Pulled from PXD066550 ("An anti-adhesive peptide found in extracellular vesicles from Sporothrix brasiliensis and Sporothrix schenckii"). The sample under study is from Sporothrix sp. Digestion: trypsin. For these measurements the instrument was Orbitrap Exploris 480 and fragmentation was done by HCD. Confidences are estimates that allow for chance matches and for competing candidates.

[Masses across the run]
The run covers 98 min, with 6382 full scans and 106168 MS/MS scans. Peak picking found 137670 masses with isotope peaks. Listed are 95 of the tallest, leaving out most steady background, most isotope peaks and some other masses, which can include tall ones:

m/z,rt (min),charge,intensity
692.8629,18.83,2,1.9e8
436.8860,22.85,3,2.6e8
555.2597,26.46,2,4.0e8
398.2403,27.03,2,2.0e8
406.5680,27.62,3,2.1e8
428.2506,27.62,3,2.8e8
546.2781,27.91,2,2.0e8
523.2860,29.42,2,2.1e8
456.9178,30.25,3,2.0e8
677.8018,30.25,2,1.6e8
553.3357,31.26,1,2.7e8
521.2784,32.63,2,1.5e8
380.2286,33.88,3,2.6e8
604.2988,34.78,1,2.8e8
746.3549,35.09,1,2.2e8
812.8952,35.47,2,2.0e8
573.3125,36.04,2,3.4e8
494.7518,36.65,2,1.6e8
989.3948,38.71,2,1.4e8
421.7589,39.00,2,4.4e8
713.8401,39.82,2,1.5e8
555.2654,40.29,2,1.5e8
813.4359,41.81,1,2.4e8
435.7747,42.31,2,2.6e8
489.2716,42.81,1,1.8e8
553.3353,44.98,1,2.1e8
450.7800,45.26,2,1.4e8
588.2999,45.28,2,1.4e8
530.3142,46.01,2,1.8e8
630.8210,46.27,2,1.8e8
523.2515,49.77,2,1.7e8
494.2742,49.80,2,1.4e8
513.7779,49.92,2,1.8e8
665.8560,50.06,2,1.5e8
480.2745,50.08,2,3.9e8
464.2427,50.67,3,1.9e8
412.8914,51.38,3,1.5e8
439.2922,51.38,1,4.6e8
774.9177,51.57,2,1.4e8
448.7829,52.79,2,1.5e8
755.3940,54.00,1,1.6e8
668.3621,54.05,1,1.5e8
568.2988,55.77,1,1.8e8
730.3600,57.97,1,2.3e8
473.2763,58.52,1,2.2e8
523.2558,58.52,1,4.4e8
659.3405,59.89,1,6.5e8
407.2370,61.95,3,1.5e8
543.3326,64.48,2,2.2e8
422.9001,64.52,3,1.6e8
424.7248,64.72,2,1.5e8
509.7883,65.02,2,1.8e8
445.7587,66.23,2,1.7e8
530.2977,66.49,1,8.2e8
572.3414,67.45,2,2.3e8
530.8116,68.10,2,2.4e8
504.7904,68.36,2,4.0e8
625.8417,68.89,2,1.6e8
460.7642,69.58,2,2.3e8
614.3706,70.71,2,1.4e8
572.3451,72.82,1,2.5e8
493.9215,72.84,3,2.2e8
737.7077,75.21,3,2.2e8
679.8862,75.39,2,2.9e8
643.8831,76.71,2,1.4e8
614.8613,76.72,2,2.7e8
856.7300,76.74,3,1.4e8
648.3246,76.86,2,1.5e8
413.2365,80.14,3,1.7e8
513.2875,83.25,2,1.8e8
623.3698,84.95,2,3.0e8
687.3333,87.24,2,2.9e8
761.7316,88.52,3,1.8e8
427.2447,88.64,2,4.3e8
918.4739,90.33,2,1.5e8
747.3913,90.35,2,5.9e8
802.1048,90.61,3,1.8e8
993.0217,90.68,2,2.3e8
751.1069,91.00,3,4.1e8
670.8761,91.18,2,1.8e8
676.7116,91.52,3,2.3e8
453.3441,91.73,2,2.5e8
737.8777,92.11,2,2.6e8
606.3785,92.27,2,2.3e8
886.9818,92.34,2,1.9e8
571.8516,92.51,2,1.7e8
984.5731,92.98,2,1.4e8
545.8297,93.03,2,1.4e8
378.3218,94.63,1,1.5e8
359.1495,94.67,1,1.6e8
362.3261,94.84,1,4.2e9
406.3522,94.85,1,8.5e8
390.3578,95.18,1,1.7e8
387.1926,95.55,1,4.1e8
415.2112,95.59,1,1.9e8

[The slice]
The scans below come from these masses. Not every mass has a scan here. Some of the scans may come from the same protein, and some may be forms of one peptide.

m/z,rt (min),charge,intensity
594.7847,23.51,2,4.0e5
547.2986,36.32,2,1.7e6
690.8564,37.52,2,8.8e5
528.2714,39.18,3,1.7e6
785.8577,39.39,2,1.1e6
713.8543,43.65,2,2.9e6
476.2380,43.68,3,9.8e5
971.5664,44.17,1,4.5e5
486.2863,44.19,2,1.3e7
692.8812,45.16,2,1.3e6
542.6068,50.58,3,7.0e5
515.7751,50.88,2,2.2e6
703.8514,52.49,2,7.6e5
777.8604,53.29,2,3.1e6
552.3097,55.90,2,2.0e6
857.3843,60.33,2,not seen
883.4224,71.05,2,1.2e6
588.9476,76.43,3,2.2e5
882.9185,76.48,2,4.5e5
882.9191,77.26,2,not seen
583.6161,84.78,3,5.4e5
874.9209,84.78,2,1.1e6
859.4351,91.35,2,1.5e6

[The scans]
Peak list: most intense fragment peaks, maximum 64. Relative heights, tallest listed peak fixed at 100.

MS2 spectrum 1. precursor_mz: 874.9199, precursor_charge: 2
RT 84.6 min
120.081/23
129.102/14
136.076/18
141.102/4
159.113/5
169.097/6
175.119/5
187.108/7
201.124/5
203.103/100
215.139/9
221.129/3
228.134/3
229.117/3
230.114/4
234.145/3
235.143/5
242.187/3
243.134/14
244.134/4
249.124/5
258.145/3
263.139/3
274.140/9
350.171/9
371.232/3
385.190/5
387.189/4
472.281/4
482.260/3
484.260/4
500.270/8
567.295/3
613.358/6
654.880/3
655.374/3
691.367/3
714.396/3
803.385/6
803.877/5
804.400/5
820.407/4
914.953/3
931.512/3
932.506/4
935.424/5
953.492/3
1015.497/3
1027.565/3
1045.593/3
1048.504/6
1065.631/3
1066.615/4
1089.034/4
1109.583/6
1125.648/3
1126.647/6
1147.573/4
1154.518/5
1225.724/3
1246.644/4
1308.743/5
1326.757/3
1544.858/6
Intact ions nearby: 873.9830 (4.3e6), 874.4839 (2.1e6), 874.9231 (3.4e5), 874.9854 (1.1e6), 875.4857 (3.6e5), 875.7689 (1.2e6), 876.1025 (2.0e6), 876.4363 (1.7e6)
Identified fragments: y(1) at 175.119, a(2) at 201.124, b(2) at 229.117, y(7)-NH3 at 803.385, y(7) at 820.407, y(8) at 935.424, y(9) at 1048.504, y(10) at 1147.573
Potential peptides:
* DLQNMVIDQGTMLDR	90%
Source protein: t-SNARE affecting a late Golgi compartment protein 2 (tlg2, A0ABP0AYK0, Sporothrix eucalyptigena)

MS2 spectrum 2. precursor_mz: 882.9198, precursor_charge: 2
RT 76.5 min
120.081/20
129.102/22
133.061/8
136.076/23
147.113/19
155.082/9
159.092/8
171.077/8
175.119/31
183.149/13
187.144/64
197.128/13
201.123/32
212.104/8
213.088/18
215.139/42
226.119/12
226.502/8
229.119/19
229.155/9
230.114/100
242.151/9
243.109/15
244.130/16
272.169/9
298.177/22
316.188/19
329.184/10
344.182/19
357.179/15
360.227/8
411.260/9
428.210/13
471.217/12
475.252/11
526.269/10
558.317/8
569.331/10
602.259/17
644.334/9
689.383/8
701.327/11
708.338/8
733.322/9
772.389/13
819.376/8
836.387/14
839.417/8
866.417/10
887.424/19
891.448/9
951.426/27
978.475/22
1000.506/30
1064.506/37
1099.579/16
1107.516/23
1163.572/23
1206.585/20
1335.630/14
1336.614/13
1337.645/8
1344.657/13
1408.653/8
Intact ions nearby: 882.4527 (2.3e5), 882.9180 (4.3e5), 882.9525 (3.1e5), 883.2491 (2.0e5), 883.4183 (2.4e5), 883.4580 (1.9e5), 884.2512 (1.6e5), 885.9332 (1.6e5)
Compared with scan 1, the neutral mass is about 16.00 Da heavier. Recurring here: that scan's b(2) and y(1). Shifted by that mass: scan 1's y(8) to 951.426, y(9) to 1064.506, y(10) to 1163.572.
Identified fragments: y(1) at 175.119, a(2) at 201.123, b(2) at 229.119, a(3) at 329.184, b(3) at 357.179, b(4) at 471.217, b(5) at 602.259, y(6)-CH4SO at 644.334, b(6) at 701.327, y(6) at 708.338, y(7)-NH3 at 819.376, y(7) at 836.387, y(8)-CH4SO at 887.424, y(8) at 951.426, y(9)-CH4SO at 1000.506, y(9) at 1064.506, y(10)-CH4SO at 1099.579, y(10) at 1163.572, y(12)-CH4SO at 1344.657, y(12) at 1408.653
Potential peptides:
* DLQNMVIDQGTM[Oxidation]LDR	99%
Source protein: t-SNARE affecting a late Golgi compartment protein 2 (tlg2, A0ABP0AYK0, Sporothrix eucalyptigena)

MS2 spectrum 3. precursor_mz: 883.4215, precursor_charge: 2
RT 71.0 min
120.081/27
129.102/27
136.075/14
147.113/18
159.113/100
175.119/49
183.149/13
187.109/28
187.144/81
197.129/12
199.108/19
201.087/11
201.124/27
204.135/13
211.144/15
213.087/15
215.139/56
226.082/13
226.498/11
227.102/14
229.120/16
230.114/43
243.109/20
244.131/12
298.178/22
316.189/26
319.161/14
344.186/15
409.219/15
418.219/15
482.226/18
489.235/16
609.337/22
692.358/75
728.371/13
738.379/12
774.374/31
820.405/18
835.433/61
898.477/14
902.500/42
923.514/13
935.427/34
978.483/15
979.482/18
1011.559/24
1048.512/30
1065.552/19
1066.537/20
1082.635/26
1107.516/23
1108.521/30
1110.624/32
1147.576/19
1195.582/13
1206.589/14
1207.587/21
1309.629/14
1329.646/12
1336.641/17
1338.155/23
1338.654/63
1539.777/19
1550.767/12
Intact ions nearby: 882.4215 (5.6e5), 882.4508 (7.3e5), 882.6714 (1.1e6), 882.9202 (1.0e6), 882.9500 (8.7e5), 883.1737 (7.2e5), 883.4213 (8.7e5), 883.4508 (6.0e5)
Identified fragments: y(1) at 175.119, a(2) at 201.124, b(2) at 229.120, y(7) at 820.405, y(8) at 935.427, y(9) at 1048.512, y(10) at 1147.576
Potential peptides:
* DLQNM[Oxidation]VIDQGTMLDR at M+1	75%
Source protein: t-SNARE affecting a late Golgi compartment protein 2 (tlg2, A0ABP0AYK0, Sporothrix eucalyptigena), if the peptide is right

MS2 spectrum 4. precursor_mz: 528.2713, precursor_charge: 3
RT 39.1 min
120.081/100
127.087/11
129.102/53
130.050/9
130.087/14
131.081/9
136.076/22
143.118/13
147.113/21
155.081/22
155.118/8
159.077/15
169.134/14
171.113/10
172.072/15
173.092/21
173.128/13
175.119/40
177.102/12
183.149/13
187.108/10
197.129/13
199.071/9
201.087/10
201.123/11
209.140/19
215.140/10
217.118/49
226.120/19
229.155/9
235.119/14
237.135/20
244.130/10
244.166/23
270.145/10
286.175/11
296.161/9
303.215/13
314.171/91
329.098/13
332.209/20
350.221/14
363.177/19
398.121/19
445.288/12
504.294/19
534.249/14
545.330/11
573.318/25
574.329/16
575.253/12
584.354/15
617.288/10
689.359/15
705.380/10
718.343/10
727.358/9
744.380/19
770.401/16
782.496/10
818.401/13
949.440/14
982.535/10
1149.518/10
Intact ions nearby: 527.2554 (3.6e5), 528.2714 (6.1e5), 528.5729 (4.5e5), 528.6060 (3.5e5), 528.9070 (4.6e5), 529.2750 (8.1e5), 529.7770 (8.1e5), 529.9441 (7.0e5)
Identified fragments: Imm-F at 120.081, y(1) at 175.119, a(2) at 209.140, b(2) at 237.135, y(2) at 303.215, b(3)-H2O at 332.209, b(3) at 350.221, y(4) at 445.288, b(5) at 504.294, y(5) at 574.329, y(6) at 689.359, y(7) at 818.401
Potential peptides:
* HVLPGFNEDEAAKR	99%
Source protein: t-SNARE affecting a late Golgi compartment protein 2 (tlg2, A0ABP0AYK0, Sporothrix eucalyptigena)

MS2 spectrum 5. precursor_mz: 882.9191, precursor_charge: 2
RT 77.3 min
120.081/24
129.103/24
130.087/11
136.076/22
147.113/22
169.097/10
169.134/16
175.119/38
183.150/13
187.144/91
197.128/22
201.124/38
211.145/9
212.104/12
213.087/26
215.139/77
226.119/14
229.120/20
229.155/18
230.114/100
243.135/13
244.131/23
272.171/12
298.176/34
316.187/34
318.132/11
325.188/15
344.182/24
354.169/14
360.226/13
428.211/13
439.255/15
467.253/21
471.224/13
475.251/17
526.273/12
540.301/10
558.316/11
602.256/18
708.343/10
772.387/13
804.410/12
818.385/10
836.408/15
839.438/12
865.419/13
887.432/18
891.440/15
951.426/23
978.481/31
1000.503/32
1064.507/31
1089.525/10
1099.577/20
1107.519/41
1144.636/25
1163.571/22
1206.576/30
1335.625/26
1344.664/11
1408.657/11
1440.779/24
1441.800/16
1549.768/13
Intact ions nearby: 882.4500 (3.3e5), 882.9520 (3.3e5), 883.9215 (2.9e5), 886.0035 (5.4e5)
Same precursor as scan 2. Shared peaks include that scan's b(4), b(5), y(1), y(6), y(8), y(9), y(10) and y(12).
Identified fragments: y(1) at 175.119, a(2) at 201.124, b(2) at 229.120, b(4) at 471.224, b(5) at 602.256, y(6) at 708.343, y(7)-H2O at 818.385, y(7) at 836.408, y(8)-CH4SO at 887.432, y(8) at 951.426, y(9) at 1064.507, y(10)-CH4SO at 1099.577, y(10) at 1163.571, y(12)-CH4SO at 1344.664, y(12) at 1408.657
Potential peptides:
* DLQNMVIDQGTM[Oxidation]LDR	99%
Source protein: t-SNARE affecting a late Golgi compartment protein 2 (tlg2, A0ABP0AYK0, Sporothrix eucalyptigena)

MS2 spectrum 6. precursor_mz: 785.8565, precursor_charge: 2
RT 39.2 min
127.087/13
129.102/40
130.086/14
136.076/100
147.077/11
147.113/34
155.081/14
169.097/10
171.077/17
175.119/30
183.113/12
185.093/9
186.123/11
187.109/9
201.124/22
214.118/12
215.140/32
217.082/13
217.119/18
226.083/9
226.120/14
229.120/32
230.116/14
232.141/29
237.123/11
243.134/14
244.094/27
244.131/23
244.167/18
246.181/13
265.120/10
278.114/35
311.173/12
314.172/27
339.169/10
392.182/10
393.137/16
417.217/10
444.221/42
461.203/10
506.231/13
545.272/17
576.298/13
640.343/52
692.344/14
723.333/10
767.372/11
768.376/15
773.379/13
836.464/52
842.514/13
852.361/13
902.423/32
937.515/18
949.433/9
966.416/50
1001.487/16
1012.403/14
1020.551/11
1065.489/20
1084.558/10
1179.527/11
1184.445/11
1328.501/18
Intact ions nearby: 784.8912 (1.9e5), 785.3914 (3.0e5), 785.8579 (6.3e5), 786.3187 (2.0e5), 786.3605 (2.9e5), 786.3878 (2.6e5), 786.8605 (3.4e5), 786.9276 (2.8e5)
Identified fragments: y(1)-H2O at 129.102, y(1)-NH3 at 130.086, Imm-Y at 136.076, y(1) at 147.113, a(2) at 201.124, b(2) at 229.120, y(2) at 246.181, b(3) at 392.182, DYN internal at 393.137, b(4) at 506.231, y(5) at 576.298, y(6) at 723.333, y(7)-CH4SO at 773.379, y(8)-CH4SO at 902.423, y(8) at 966.416, y(9)-CH4SO at 1001.487, y(9) at 1065.489, y(10) at 1179.527
Potential peptides:
* IDYNVENM[Oxidation]NTDVK	99%
Source protein: a variant or close relative of t-SNARE affecting a late Golgi compartment protein 2 (tlg2, A0ABP0AYK0, Sporothrix eucalyptigena)

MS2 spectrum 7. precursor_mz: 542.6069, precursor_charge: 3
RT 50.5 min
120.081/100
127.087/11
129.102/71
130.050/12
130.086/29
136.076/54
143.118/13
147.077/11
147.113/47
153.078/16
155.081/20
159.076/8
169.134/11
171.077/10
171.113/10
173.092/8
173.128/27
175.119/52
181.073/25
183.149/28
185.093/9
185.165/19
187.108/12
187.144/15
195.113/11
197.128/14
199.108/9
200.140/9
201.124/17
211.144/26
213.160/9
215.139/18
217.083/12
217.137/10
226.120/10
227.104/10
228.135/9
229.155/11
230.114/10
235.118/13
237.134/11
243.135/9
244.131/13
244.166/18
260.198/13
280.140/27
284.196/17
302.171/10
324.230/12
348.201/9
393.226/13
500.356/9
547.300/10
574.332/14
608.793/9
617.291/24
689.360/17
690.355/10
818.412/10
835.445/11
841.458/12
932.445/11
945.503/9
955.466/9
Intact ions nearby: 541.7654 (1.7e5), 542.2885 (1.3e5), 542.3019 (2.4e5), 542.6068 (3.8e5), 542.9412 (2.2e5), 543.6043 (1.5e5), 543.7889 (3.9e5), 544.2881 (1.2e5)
Against scan 4, this peptide measures about 43.01 Da heavier. Shared peaks include scan 4's y(1), y(5) and y(6). Shifted by that mass: scan 4's b(2) to 280.140, b(3) to 393.226, b(5) to 547.300.
Identified fragments: Imm-F at 120.081, a(1) at 153.078, y(1) at 175.119, b(1) at 181.073, b(2) at 280.140, b(3) at 393.226, b(5) at 547.300, y(5) at 574.332, y(6) at 689.360, y(8) at 932.445
Potential peptides:
* [Carbamyl]-HVLPGFNEDEAAKR	85%
Source protein: t-SNARE affecting a late Golgi compartment protein 2 (tlg2, A0ABP0AYK0, Sporothrix eucalyptigena)

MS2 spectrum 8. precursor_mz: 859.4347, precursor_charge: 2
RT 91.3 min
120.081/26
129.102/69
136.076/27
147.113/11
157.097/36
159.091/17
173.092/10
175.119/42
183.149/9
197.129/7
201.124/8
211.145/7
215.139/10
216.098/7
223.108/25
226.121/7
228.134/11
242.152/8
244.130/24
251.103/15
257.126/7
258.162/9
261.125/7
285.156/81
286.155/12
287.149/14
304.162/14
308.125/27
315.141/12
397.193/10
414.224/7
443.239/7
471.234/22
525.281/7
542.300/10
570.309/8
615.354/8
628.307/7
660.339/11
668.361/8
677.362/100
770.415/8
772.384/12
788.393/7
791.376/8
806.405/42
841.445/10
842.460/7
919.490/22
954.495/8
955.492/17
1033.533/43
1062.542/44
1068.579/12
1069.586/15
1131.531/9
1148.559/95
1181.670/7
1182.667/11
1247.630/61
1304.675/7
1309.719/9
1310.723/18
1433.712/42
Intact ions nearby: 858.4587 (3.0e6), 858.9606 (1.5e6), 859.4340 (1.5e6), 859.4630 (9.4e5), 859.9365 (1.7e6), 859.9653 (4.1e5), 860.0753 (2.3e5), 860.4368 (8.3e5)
Identified fragments: a(2) at 129.102, Imm-Y at 136.076, b(2) at 157.097, Imm-W at 159.091, y(1) at 175.119, VQ internal at 228.134, WV-CO internal at 258.162, PY internal at 261.125, b(3) at 285.156, WV internal at 286.155, y(2) at 304.162, a(4) at 443.239, b(4) at 471.234, b(5) at 570.309, y(5)-NH3 at 660.339, y(5) at 677.362, y(12)-H2O(2+) at 772.384, y(6)-H2O at 788.393, y(6) at 806.405, y(7) at 919.490, y(8) at 1033.533, y(9)-NH3 at 1131.531, y(9) at 1148.559, y(10) at 1247.630, y(11) at 1433.712
Potential peptides:
* GVQWVDNLEPYIER	99%
Source protein: Mannitol-1-phosphate 5-dehydrogenase (SEUCBS140593_001313, A0ABP0AX90, Sporothrix eucalyptigena)

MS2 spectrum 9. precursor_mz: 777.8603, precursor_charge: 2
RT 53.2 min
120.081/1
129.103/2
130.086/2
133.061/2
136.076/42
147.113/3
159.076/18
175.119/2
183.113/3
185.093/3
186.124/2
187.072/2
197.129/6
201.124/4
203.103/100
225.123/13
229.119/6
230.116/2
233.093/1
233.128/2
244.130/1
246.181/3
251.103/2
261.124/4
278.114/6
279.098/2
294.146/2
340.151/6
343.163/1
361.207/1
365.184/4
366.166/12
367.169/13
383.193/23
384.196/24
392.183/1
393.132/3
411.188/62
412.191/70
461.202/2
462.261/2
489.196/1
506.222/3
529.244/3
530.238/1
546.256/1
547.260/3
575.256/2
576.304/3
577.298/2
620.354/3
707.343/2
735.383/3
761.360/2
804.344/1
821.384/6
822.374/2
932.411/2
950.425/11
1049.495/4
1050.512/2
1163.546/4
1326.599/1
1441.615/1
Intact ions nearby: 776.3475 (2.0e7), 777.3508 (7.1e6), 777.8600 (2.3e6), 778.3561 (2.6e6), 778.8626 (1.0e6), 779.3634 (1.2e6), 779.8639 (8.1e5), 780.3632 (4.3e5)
Compared with scan 6, the neutral mass is about 15.99 Da lighter. Shared peaks include that scan's b(2), b(3), b(4), y(1), y(2) and y(5). Shifted by that mass: that scan's y(6) to 707.343, y(8) to 950.425, y(9) to 1049.495, y(10) to 1163.546.
Identified fragments: y(1)-H2O at 129.103, y(1)-NH3 at 130.086, Imm-Y at 136.076, y(1) at 147.113, a(2) at 201.124, b(2) at 229.119, y(2) at 246.181, NVE internal at 343.163, y(3) at 361.207, b(3) at 392.183, y(7)(2+) at 411.188, y(4) at 462.261, b(4)-NH3 at 489.196, b(4) at 506.222, y(5) at 576.304, y(6) at 707.343, y(7)-NH3 at 804.344, y(7) at 821.384, y(8)-H2O at 932.411, y(8) at 950.425, y(9) at 1049.495, y(10) at 1163.546, y(11) at 1326.599, y(12) at 1441.615
Potential peptides:
* IDYNVENMNTDVK	99%
Source protein: a variant or close relative of t-SNARE affecting a late Golgi compartment protein 2 (tlg2, A0ABP0AYK0, Sporothrix eucalyptigena)

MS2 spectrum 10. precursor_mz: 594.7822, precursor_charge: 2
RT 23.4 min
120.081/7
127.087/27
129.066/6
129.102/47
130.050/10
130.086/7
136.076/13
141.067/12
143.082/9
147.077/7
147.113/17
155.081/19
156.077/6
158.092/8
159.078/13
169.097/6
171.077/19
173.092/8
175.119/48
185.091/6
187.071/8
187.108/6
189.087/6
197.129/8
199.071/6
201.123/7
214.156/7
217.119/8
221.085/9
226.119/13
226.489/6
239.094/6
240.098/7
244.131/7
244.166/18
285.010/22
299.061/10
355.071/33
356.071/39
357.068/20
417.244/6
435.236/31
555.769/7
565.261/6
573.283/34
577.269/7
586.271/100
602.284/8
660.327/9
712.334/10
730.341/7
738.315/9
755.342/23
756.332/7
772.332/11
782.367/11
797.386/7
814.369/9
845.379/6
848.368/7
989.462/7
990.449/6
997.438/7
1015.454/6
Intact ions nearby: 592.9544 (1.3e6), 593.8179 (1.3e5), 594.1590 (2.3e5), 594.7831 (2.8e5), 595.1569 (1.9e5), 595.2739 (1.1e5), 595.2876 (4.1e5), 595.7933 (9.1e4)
Identified fragments: no assignments
Potential peptides: no peptide assigned

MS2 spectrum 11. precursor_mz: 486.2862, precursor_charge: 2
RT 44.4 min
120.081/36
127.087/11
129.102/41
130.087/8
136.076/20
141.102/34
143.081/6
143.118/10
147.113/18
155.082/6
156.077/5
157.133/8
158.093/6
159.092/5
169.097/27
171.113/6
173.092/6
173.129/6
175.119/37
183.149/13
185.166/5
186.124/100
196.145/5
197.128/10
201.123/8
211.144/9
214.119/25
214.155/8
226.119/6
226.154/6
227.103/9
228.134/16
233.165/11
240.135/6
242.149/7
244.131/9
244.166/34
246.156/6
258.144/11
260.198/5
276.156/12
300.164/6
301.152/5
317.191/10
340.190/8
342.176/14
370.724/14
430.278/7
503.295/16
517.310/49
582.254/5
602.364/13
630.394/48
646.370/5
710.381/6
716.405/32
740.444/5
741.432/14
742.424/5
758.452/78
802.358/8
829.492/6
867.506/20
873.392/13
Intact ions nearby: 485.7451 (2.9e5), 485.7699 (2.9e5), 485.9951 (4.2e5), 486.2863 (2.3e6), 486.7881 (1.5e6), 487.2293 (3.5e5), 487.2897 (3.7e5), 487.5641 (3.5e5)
Identified fragments: AA internal at 143.081, y(1)-NH3 at 158.093, IS-CO internal at 173.129, y(1) at 175.119, a(2) at 186.124, IS internal at 201.123, b(2) at 214.119, QI-CO internal at 214.155, VQ internal at 228.134, QI internal at 242.149, y(2) at 246.156, y(3)-NH3 at 300.164, y(3) at 317.191, b(3) at 342.176, y(7)-H2O(2+) at 370.724, y(4) at 430.278, y(5) at 517.310, y(6) at 630.394, y(7)-H2O at 740.444, y(7)-NH3 at 741.432, y(7) at 758.452
Potential peptides:
* NVQISLAAR	99%
Source protein: a variant or close relative of t-SNARE affecting a late Golgi compartment protein 2 (tlg2, A0ABP0AYK0, Sporothrix eucalyptigena)

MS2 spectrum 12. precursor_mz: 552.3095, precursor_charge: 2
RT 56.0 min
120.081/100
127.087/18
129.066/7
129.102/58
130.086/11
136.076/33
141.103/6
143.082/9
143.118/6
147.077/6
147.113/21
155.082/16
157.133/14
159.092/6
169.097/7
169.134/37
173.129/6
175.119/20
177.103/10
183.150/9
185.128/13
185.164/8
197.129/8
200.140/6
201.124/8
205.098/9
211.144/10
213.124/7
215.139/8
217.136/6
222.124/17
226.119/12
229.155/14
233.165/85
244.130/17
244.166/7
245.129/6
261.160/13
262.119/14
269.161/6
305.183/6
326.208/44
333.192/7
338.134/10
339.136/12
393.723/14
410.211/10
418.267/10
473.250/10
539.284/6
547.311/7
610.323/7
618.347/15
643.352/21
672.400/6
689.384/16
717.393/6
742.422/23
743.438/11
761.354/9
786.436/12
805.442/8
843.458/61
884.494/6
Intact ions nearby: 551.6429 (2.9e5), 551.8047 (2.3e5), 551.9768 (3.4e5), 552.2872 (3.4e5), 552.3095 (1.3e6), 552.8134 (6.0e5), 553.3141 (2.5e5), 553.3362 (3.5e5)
Identified fragments: Imm-F at 120.081, y(1)-H2O at 129.102, y(1)-NH3 at 130.086, y(1) at 147.113, GPA internal at 226.119, a(2) at 233.165, b(2) at 261.160, y(3) at 305.183, y(8)(2+) at 393.723, y(4) at 418.267, y(5) at 547.311, y(6) at 618.347, y(7) at 689.384, y(8) at 786.436, y(9) at 843.458
Potential peptides:
* FIGPAAELASK	99%
Source protein: Mannitol-1-phosphate 5-dehydrogenase (SEUCBS140593_001313, A0ABP0AX90, Sporothrix eucalyptigena)

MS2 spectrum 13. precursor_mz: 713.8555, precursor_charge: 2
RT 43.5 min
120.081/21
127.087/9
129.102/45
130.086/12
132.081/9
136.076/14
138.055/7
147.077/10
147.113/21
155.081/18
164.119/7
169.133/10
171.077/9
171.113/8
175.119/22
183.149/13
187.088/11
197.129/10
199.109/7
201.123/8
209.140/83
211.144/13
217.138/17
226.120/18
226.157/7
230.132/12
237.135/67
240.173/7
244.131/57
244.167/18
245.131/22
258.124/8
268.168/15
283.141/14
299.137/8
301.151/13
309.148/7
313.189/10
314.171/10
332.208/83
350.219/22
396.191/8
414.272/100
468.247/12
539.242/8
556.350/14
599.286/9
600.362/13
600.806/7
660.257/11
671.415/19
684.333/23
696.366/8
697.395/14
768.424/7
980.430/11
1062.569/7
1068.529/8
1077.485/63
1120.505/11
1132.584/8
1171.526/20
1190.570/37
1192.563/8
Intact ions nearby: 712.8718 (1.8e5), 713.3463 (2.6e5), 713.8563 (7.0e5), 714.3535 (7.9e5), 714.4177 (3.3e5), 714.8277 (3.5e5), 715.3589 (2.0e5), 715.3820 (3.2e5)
Identified fragments: Imm-F at 120.081, y(1)-H2O at 129.102, y(1)-NH3 at 130.086, y(1) at 147.113, y(2)-NH3 at 201.123, a(2) at 209.140, b(2) at 237.135, LPG internal at 268.168, b(3)-H2O at 332.208, b(3) at 350.219, y(10)(2+) at 539.242, y(9) at 980.430, y(10) at 1077.485, b(10)-H2O at 1120.505, y(11) at 1190.570
Potential peptides:
* HVLPGFNEDEAAK	90%
Source protein: t-SNARE affecting a late Golgi compartment protein 2 (tlg2, A0ABP0AYK0, Sporothrix eucalyptigena)

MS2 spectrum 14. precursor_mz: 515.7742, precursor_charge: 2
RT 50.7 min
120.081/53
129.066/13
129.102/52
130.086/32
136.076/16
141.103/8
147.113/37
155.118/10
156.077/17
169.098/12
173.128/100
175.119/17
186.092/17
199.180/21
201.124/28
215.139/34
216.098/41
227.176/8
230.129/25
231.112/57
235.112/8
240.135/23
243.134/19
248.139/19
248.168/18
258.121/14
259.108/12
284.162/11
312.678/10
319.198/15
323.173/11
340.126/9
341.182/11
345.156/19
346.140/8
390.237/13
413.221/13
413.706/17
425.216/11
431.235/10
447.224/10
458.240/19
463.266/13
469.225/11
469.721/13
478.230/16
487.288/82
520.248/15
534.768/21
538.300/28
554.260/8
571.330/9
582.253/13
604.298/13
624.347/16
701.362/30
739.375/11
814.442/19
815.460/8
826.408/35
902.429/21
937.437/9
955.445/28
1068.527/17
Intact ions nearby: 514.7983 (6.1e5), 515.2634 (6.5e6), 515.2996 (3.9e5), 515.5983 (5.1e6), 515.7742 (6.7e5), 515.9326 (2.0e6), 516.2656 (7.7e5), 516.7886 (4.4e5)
Identified fragments: Imm-Y at 136.076, y(1) at 175.119, b(2) at 216.098, y(3) at 425.216, y(4) at 538.300, y(5) at 701.362, y(6) at 814.442
Potential peptides:
* TNLYISYR at M+1	85%
Source protein: t-SNARE affecting a late Golgi compartment protein 2 (tlg2, A0ABP0AYK0, Sporothrix eucalyptigena)

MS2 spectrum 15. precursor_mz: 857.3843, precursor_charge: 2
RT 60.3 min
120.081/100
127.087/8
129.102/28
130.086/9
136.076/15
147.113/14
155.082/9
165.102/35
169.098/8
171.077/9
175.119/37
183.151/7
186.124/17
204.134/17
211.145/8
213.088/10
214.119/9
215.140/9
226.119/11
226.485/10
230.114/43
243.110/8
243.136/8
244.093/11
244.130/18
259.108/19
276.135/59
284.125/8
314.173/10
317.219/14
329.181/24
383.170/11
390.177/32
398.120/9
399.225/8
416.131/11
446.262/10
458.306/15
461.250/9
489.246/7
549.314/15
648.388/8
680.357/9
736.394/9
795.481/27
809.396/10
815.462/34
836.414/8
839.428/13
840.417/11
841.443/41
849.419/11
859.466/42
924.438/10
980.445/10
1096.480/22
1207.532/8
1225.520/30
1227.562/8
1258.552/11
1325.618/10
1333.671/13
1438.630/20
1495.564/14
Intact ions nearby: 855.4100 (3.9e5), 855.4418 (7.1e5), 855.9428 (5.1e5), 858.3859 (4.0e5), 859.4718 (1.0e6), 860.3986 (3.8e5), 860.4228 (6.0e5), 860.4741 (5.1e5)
Identified fragments: Imm-F at 120.081, y(1)-H2O at 129.102, y(1)-NH3 at 130.086, y(1) at 147.113, y(2)-H2O at 186.124, y(2) at 204.134, b(2)-NH3 at 259.108, b(2) at 276.135, y(3) at 317.219, b(3) at 390.177, y(4) at 446.262, a(4) at 461.250, b(4) at 489.246, y(6) at 680.357, y(7) at 809.396, y(8) at 924.438, y(10) at 1096.480, y(11) at 1225.520, y(13) at 1438.630
Potential peptides:
* FQNVEGDDESFELGK	99%
Source protein: Mannitol-1-phosphate 5-dehydrogenase (SEUCBS140593_001313, A0ABP0AX90, Sporothrix eucalyptigena)

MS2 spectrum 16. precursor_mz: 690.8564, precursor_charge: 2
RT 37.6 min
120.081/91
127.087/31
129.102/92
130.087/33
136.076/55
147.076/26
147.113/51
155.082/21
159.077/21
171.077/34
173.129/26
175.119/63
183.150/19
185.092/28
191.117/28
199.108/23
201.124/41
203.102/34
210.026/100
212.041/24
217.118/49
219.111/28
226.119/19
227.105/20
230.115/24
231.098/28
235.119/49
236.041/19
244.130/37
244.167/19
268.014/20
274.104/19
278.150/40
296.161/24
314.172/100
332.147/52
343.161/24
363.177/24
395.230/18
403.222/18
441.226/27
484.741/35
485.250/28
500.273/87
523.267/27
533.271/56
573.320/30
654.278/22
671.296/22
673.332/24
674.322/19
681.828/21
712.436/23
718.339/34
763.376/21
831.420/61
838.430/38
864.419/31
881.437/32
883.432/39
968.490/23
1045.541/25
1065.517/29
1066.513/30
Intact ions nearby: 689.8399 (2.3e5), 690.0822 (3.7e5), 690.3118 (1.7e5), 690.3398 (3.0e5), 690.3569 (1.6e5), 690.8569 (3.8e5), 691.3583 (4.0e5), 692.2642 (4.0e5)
Identified fragments: a(2) at 173.129, y(1) at 175.119, b(2) at 201.124, y(8)(2+) at 484.741, y(9)(2+) at 533.271, parent-NH3(2+) at 681.828, y(6) at 718.339, y(7) at 831.420, y(8) at 968.490
Potential peptides:
* ISNPHLEDAVER at M+1	90%
Source protein: Mannitol-1-phosphate 5-dehydrogenase (SEUCBS140593_001313, A0ABP0AX90, Sporothrix eucalyptigena)

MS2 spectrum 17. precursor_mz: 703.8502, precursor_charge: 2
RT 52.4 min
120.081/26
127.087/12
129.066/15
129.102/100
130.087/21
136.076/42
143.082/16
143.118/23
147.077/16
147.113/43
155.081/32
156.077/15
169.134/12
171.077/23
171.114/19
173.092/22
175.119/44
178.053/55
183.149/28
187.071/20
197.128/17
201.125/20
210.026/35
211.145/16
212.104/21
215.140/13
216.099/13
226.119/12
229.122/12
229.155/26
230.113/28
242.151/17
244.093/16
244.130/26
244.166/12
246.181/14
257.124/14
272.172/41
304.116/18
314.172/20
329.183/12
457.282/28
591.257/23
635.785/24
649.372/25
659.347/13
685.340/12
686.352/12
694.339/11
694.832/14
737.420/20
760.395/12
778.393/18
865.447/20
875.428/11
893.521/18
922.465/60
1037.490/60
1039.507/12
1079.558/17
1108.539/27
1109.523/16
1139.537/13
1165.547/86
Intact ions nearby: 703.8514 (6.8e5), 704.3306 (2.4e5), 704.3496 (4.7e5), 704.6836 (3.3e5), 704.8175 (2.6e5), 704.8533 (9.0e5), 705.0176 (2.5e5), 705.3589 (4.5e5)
Identified fragments: b(2) at 129.066, Imm-Y at 136.076, y(1) at 175.119, b(3) at 242.151, GAD internal at 244.093, y(2) at 272.172, y(5) at 649.372, y(6)-H2O at 760.395, y(7) at 865.447, y(8) at 922.465, y(9) at 1037.490, y(10) at 1108.539, y(11) at 1165.547
Potential peptides:
* AGIGADGSETYLPR	99%
Source protein: MtDNA inheritance, partitioning of the mitochondrial organelle (DML1, A0ABP0AQG9, Sporothrix eucalyptigena)

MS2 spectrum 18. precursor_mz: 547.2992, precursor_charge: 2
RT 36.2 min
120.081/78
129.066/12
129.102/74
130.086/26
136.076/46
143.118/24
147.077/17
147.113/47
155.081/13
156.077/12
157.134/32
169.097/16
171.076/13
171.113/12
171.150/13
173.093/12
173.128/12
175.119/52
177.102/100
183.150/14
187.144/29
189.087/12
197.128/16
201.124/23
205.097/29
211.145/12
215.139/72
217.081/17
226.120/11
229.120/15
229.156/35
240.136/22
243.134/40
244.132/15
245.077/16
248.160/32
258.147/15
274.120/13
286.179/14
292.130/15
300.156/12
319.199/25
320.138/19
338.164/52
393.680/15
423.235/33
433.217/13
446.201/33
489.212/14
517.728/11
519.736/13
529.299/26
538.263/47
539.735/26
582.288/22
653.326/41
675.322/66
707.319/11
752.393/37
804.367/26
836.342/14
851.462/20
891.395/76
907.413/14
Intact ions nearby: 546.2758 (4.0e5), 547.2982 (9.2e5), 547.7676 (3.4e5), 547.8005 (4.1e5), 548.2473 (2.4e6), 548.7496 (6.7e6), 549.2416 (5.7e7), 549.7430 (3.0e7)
Identified fragments: y(1)-H2O at 129.102, y(1)-NH3 at 130.086, Imm-Y at 136.076, y(1) at 147.113, a(2) at 215.139, b(2) at 243.134, y(2)-NH3 at 258.147, y(5) at 582.288, y(6) at 653.326, y(7) at 752.393, y(8) at 851.462
Potential peptides:
* ELVVASGYQK	99%
Source protein: t-SNARE affecting a late Golgi compartment protein 2 (tlg2, A0ABP0AYK0, Sporothrix eucalyptigena)

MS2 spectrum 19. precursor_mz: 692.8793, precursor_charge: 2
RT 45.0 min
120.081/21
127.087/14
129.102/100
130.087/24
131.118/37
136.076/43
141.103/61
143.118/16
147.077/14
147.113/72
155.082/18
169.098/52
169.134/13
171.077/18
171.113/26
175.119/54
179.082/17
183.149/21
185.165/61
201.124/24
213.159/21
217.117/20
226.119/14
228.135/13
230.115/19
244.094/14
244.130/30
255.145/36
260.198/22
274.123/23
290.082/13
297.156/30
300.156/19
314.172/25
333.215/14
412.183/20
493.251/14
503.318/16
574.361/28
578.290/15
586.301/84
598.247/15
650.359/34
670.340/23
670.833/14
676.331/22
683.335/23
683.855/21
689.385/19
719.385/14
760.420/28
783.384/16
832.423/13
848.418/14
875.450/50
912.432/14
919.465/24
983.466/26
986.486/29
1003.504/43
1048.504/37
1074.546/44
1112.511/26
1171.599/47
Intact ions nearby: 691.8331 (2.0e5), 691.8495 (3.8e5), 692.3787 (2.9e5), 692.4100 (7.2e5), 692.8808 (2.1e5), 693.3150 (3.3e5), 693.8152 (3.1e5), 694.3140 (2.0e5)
Identified fragments: y(1)-H2O at 129.102, y(1)-NH3 at 130.087, y(1) at 147.113, a(2) at 185.165, b(2) at 213.159, DAG internal at 244.094, PAQ internal at 297.156, y(3) at 333.215, PAQD internal at 412.183, y(10)-H2O(2+) at 493.251, y(5) at 503.318, y(6) at 574.361, y(12)(2+) at 586.301, PAQDAD internal at 598.247, parent-NH3(2+) at 683.855, y(7) at 689.385, y(8) at 760.420, y(9) at 875.450, y(10)-NH3 at 986.486, y(10) at 1003.504, y(11) at 1074.546, y(12) at 1171.599
Potential peptides:
* IVPAQDADAGLSVK at M+1	99%
Source protein: Mannitol-1-phosphate 5-dehydrogenase (SEUCBS140593_001313, A0ABP0AX90, Sporothrix eucalyptigena)

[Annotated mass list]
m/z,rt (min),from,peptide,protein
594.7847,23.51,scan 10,not assigned,-
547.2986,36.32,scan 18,ELVVASGYQK,tlg2
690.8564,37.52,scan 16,ISNPHLEDAVER at M+1,Mannitol-1-phosphate 5-dehydrogenase (A0ABP0AX90)
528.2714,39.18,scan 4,HVLPGFNEDEAAKR,tlg2
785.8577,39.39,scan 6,IDYNVENM[Oxidation]NTDVK,a variant or close relative of tlg2
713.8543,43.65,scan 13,HVLPGFNEDEAAK,tlg2
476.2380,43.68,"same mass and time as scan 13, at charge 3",HVLPGFNEDEAAK,tlg2
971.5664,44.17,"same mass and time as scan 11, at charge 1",NVQISLAAR,a variant or close relative of tlg2
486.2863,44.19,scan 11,NVQISLAAR,a variant or close relative of tlg2
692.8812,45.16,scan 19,IVPAQDADAGLSVK at M+1,Mannitol-1-phosphate 5-dehydrogenase (A0ABP0AX90)
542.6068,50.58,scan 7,[Carbamyl]-HVLPGFNEDEAAKR,tlg2
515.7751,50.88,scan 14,TNLYISYR at M+1,tlg2
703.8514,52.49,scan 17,AGIGADGSETYLPR,DML1
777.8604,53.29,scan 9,IDYNVENMNTDVK,a variant or close relative of tlg2
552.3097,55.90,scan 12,FIGPAAELASK,Mannitol-1-phosphate 5-dehydrogenase (A0ABP0AX90)
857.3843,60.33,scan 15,FQNVEGDDESFELGK,Mannitol-1-phosphate 5-dehydrogenase (A0ABP0AX90)
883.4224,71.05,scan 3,DLQNM[Oxidation]VIDQGTMLDR at M+1 (uncertain),"tlg2, if the peptide is right"
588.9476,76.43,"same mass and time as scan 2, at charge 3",DLQNMVIDQGTM[Oxidation]LDR,tlg2
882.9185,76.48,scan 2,DLQNMVIDQGTM[Oxidation]LDR,tlg2
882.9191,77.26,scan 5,DLQNMVIDQGTM[Oxidation]LDR,tlg2
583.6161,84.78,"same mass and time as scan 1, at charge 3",DLQNMVIDQGTMLDR,tlg2
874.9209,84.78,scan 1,DLQNMVIDQGTMLDR,tlg2
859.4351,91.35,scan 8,GVQWVDNLEPYIER,Mannitol-1-phosphate 5-dehydrogenase (A0ABP0AX90)

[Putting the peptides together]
- Scans 1, 2, 4, 5, 6, 7, 9, 11, 13, 14 and 18: 7 peptides of t-SNARE affecting a late Golgi compartment protein 2 (tlg2, A0ABP0AYK0, Sporothrix eucalyptigena) or of its close relatives. Scan 3 may belong here too.
- Scans 8, 12, 15, 16 and 19: 5 peptides of Mannitol-1-phosphate 5-dehydrogenase (SEUCBS140593_001313, A0ABP0AX90, Sporothrix eucalyptigena). These scans cover residues 171-184, 208-221, 291-302, 317-327 and 344-358 of its 399 residues.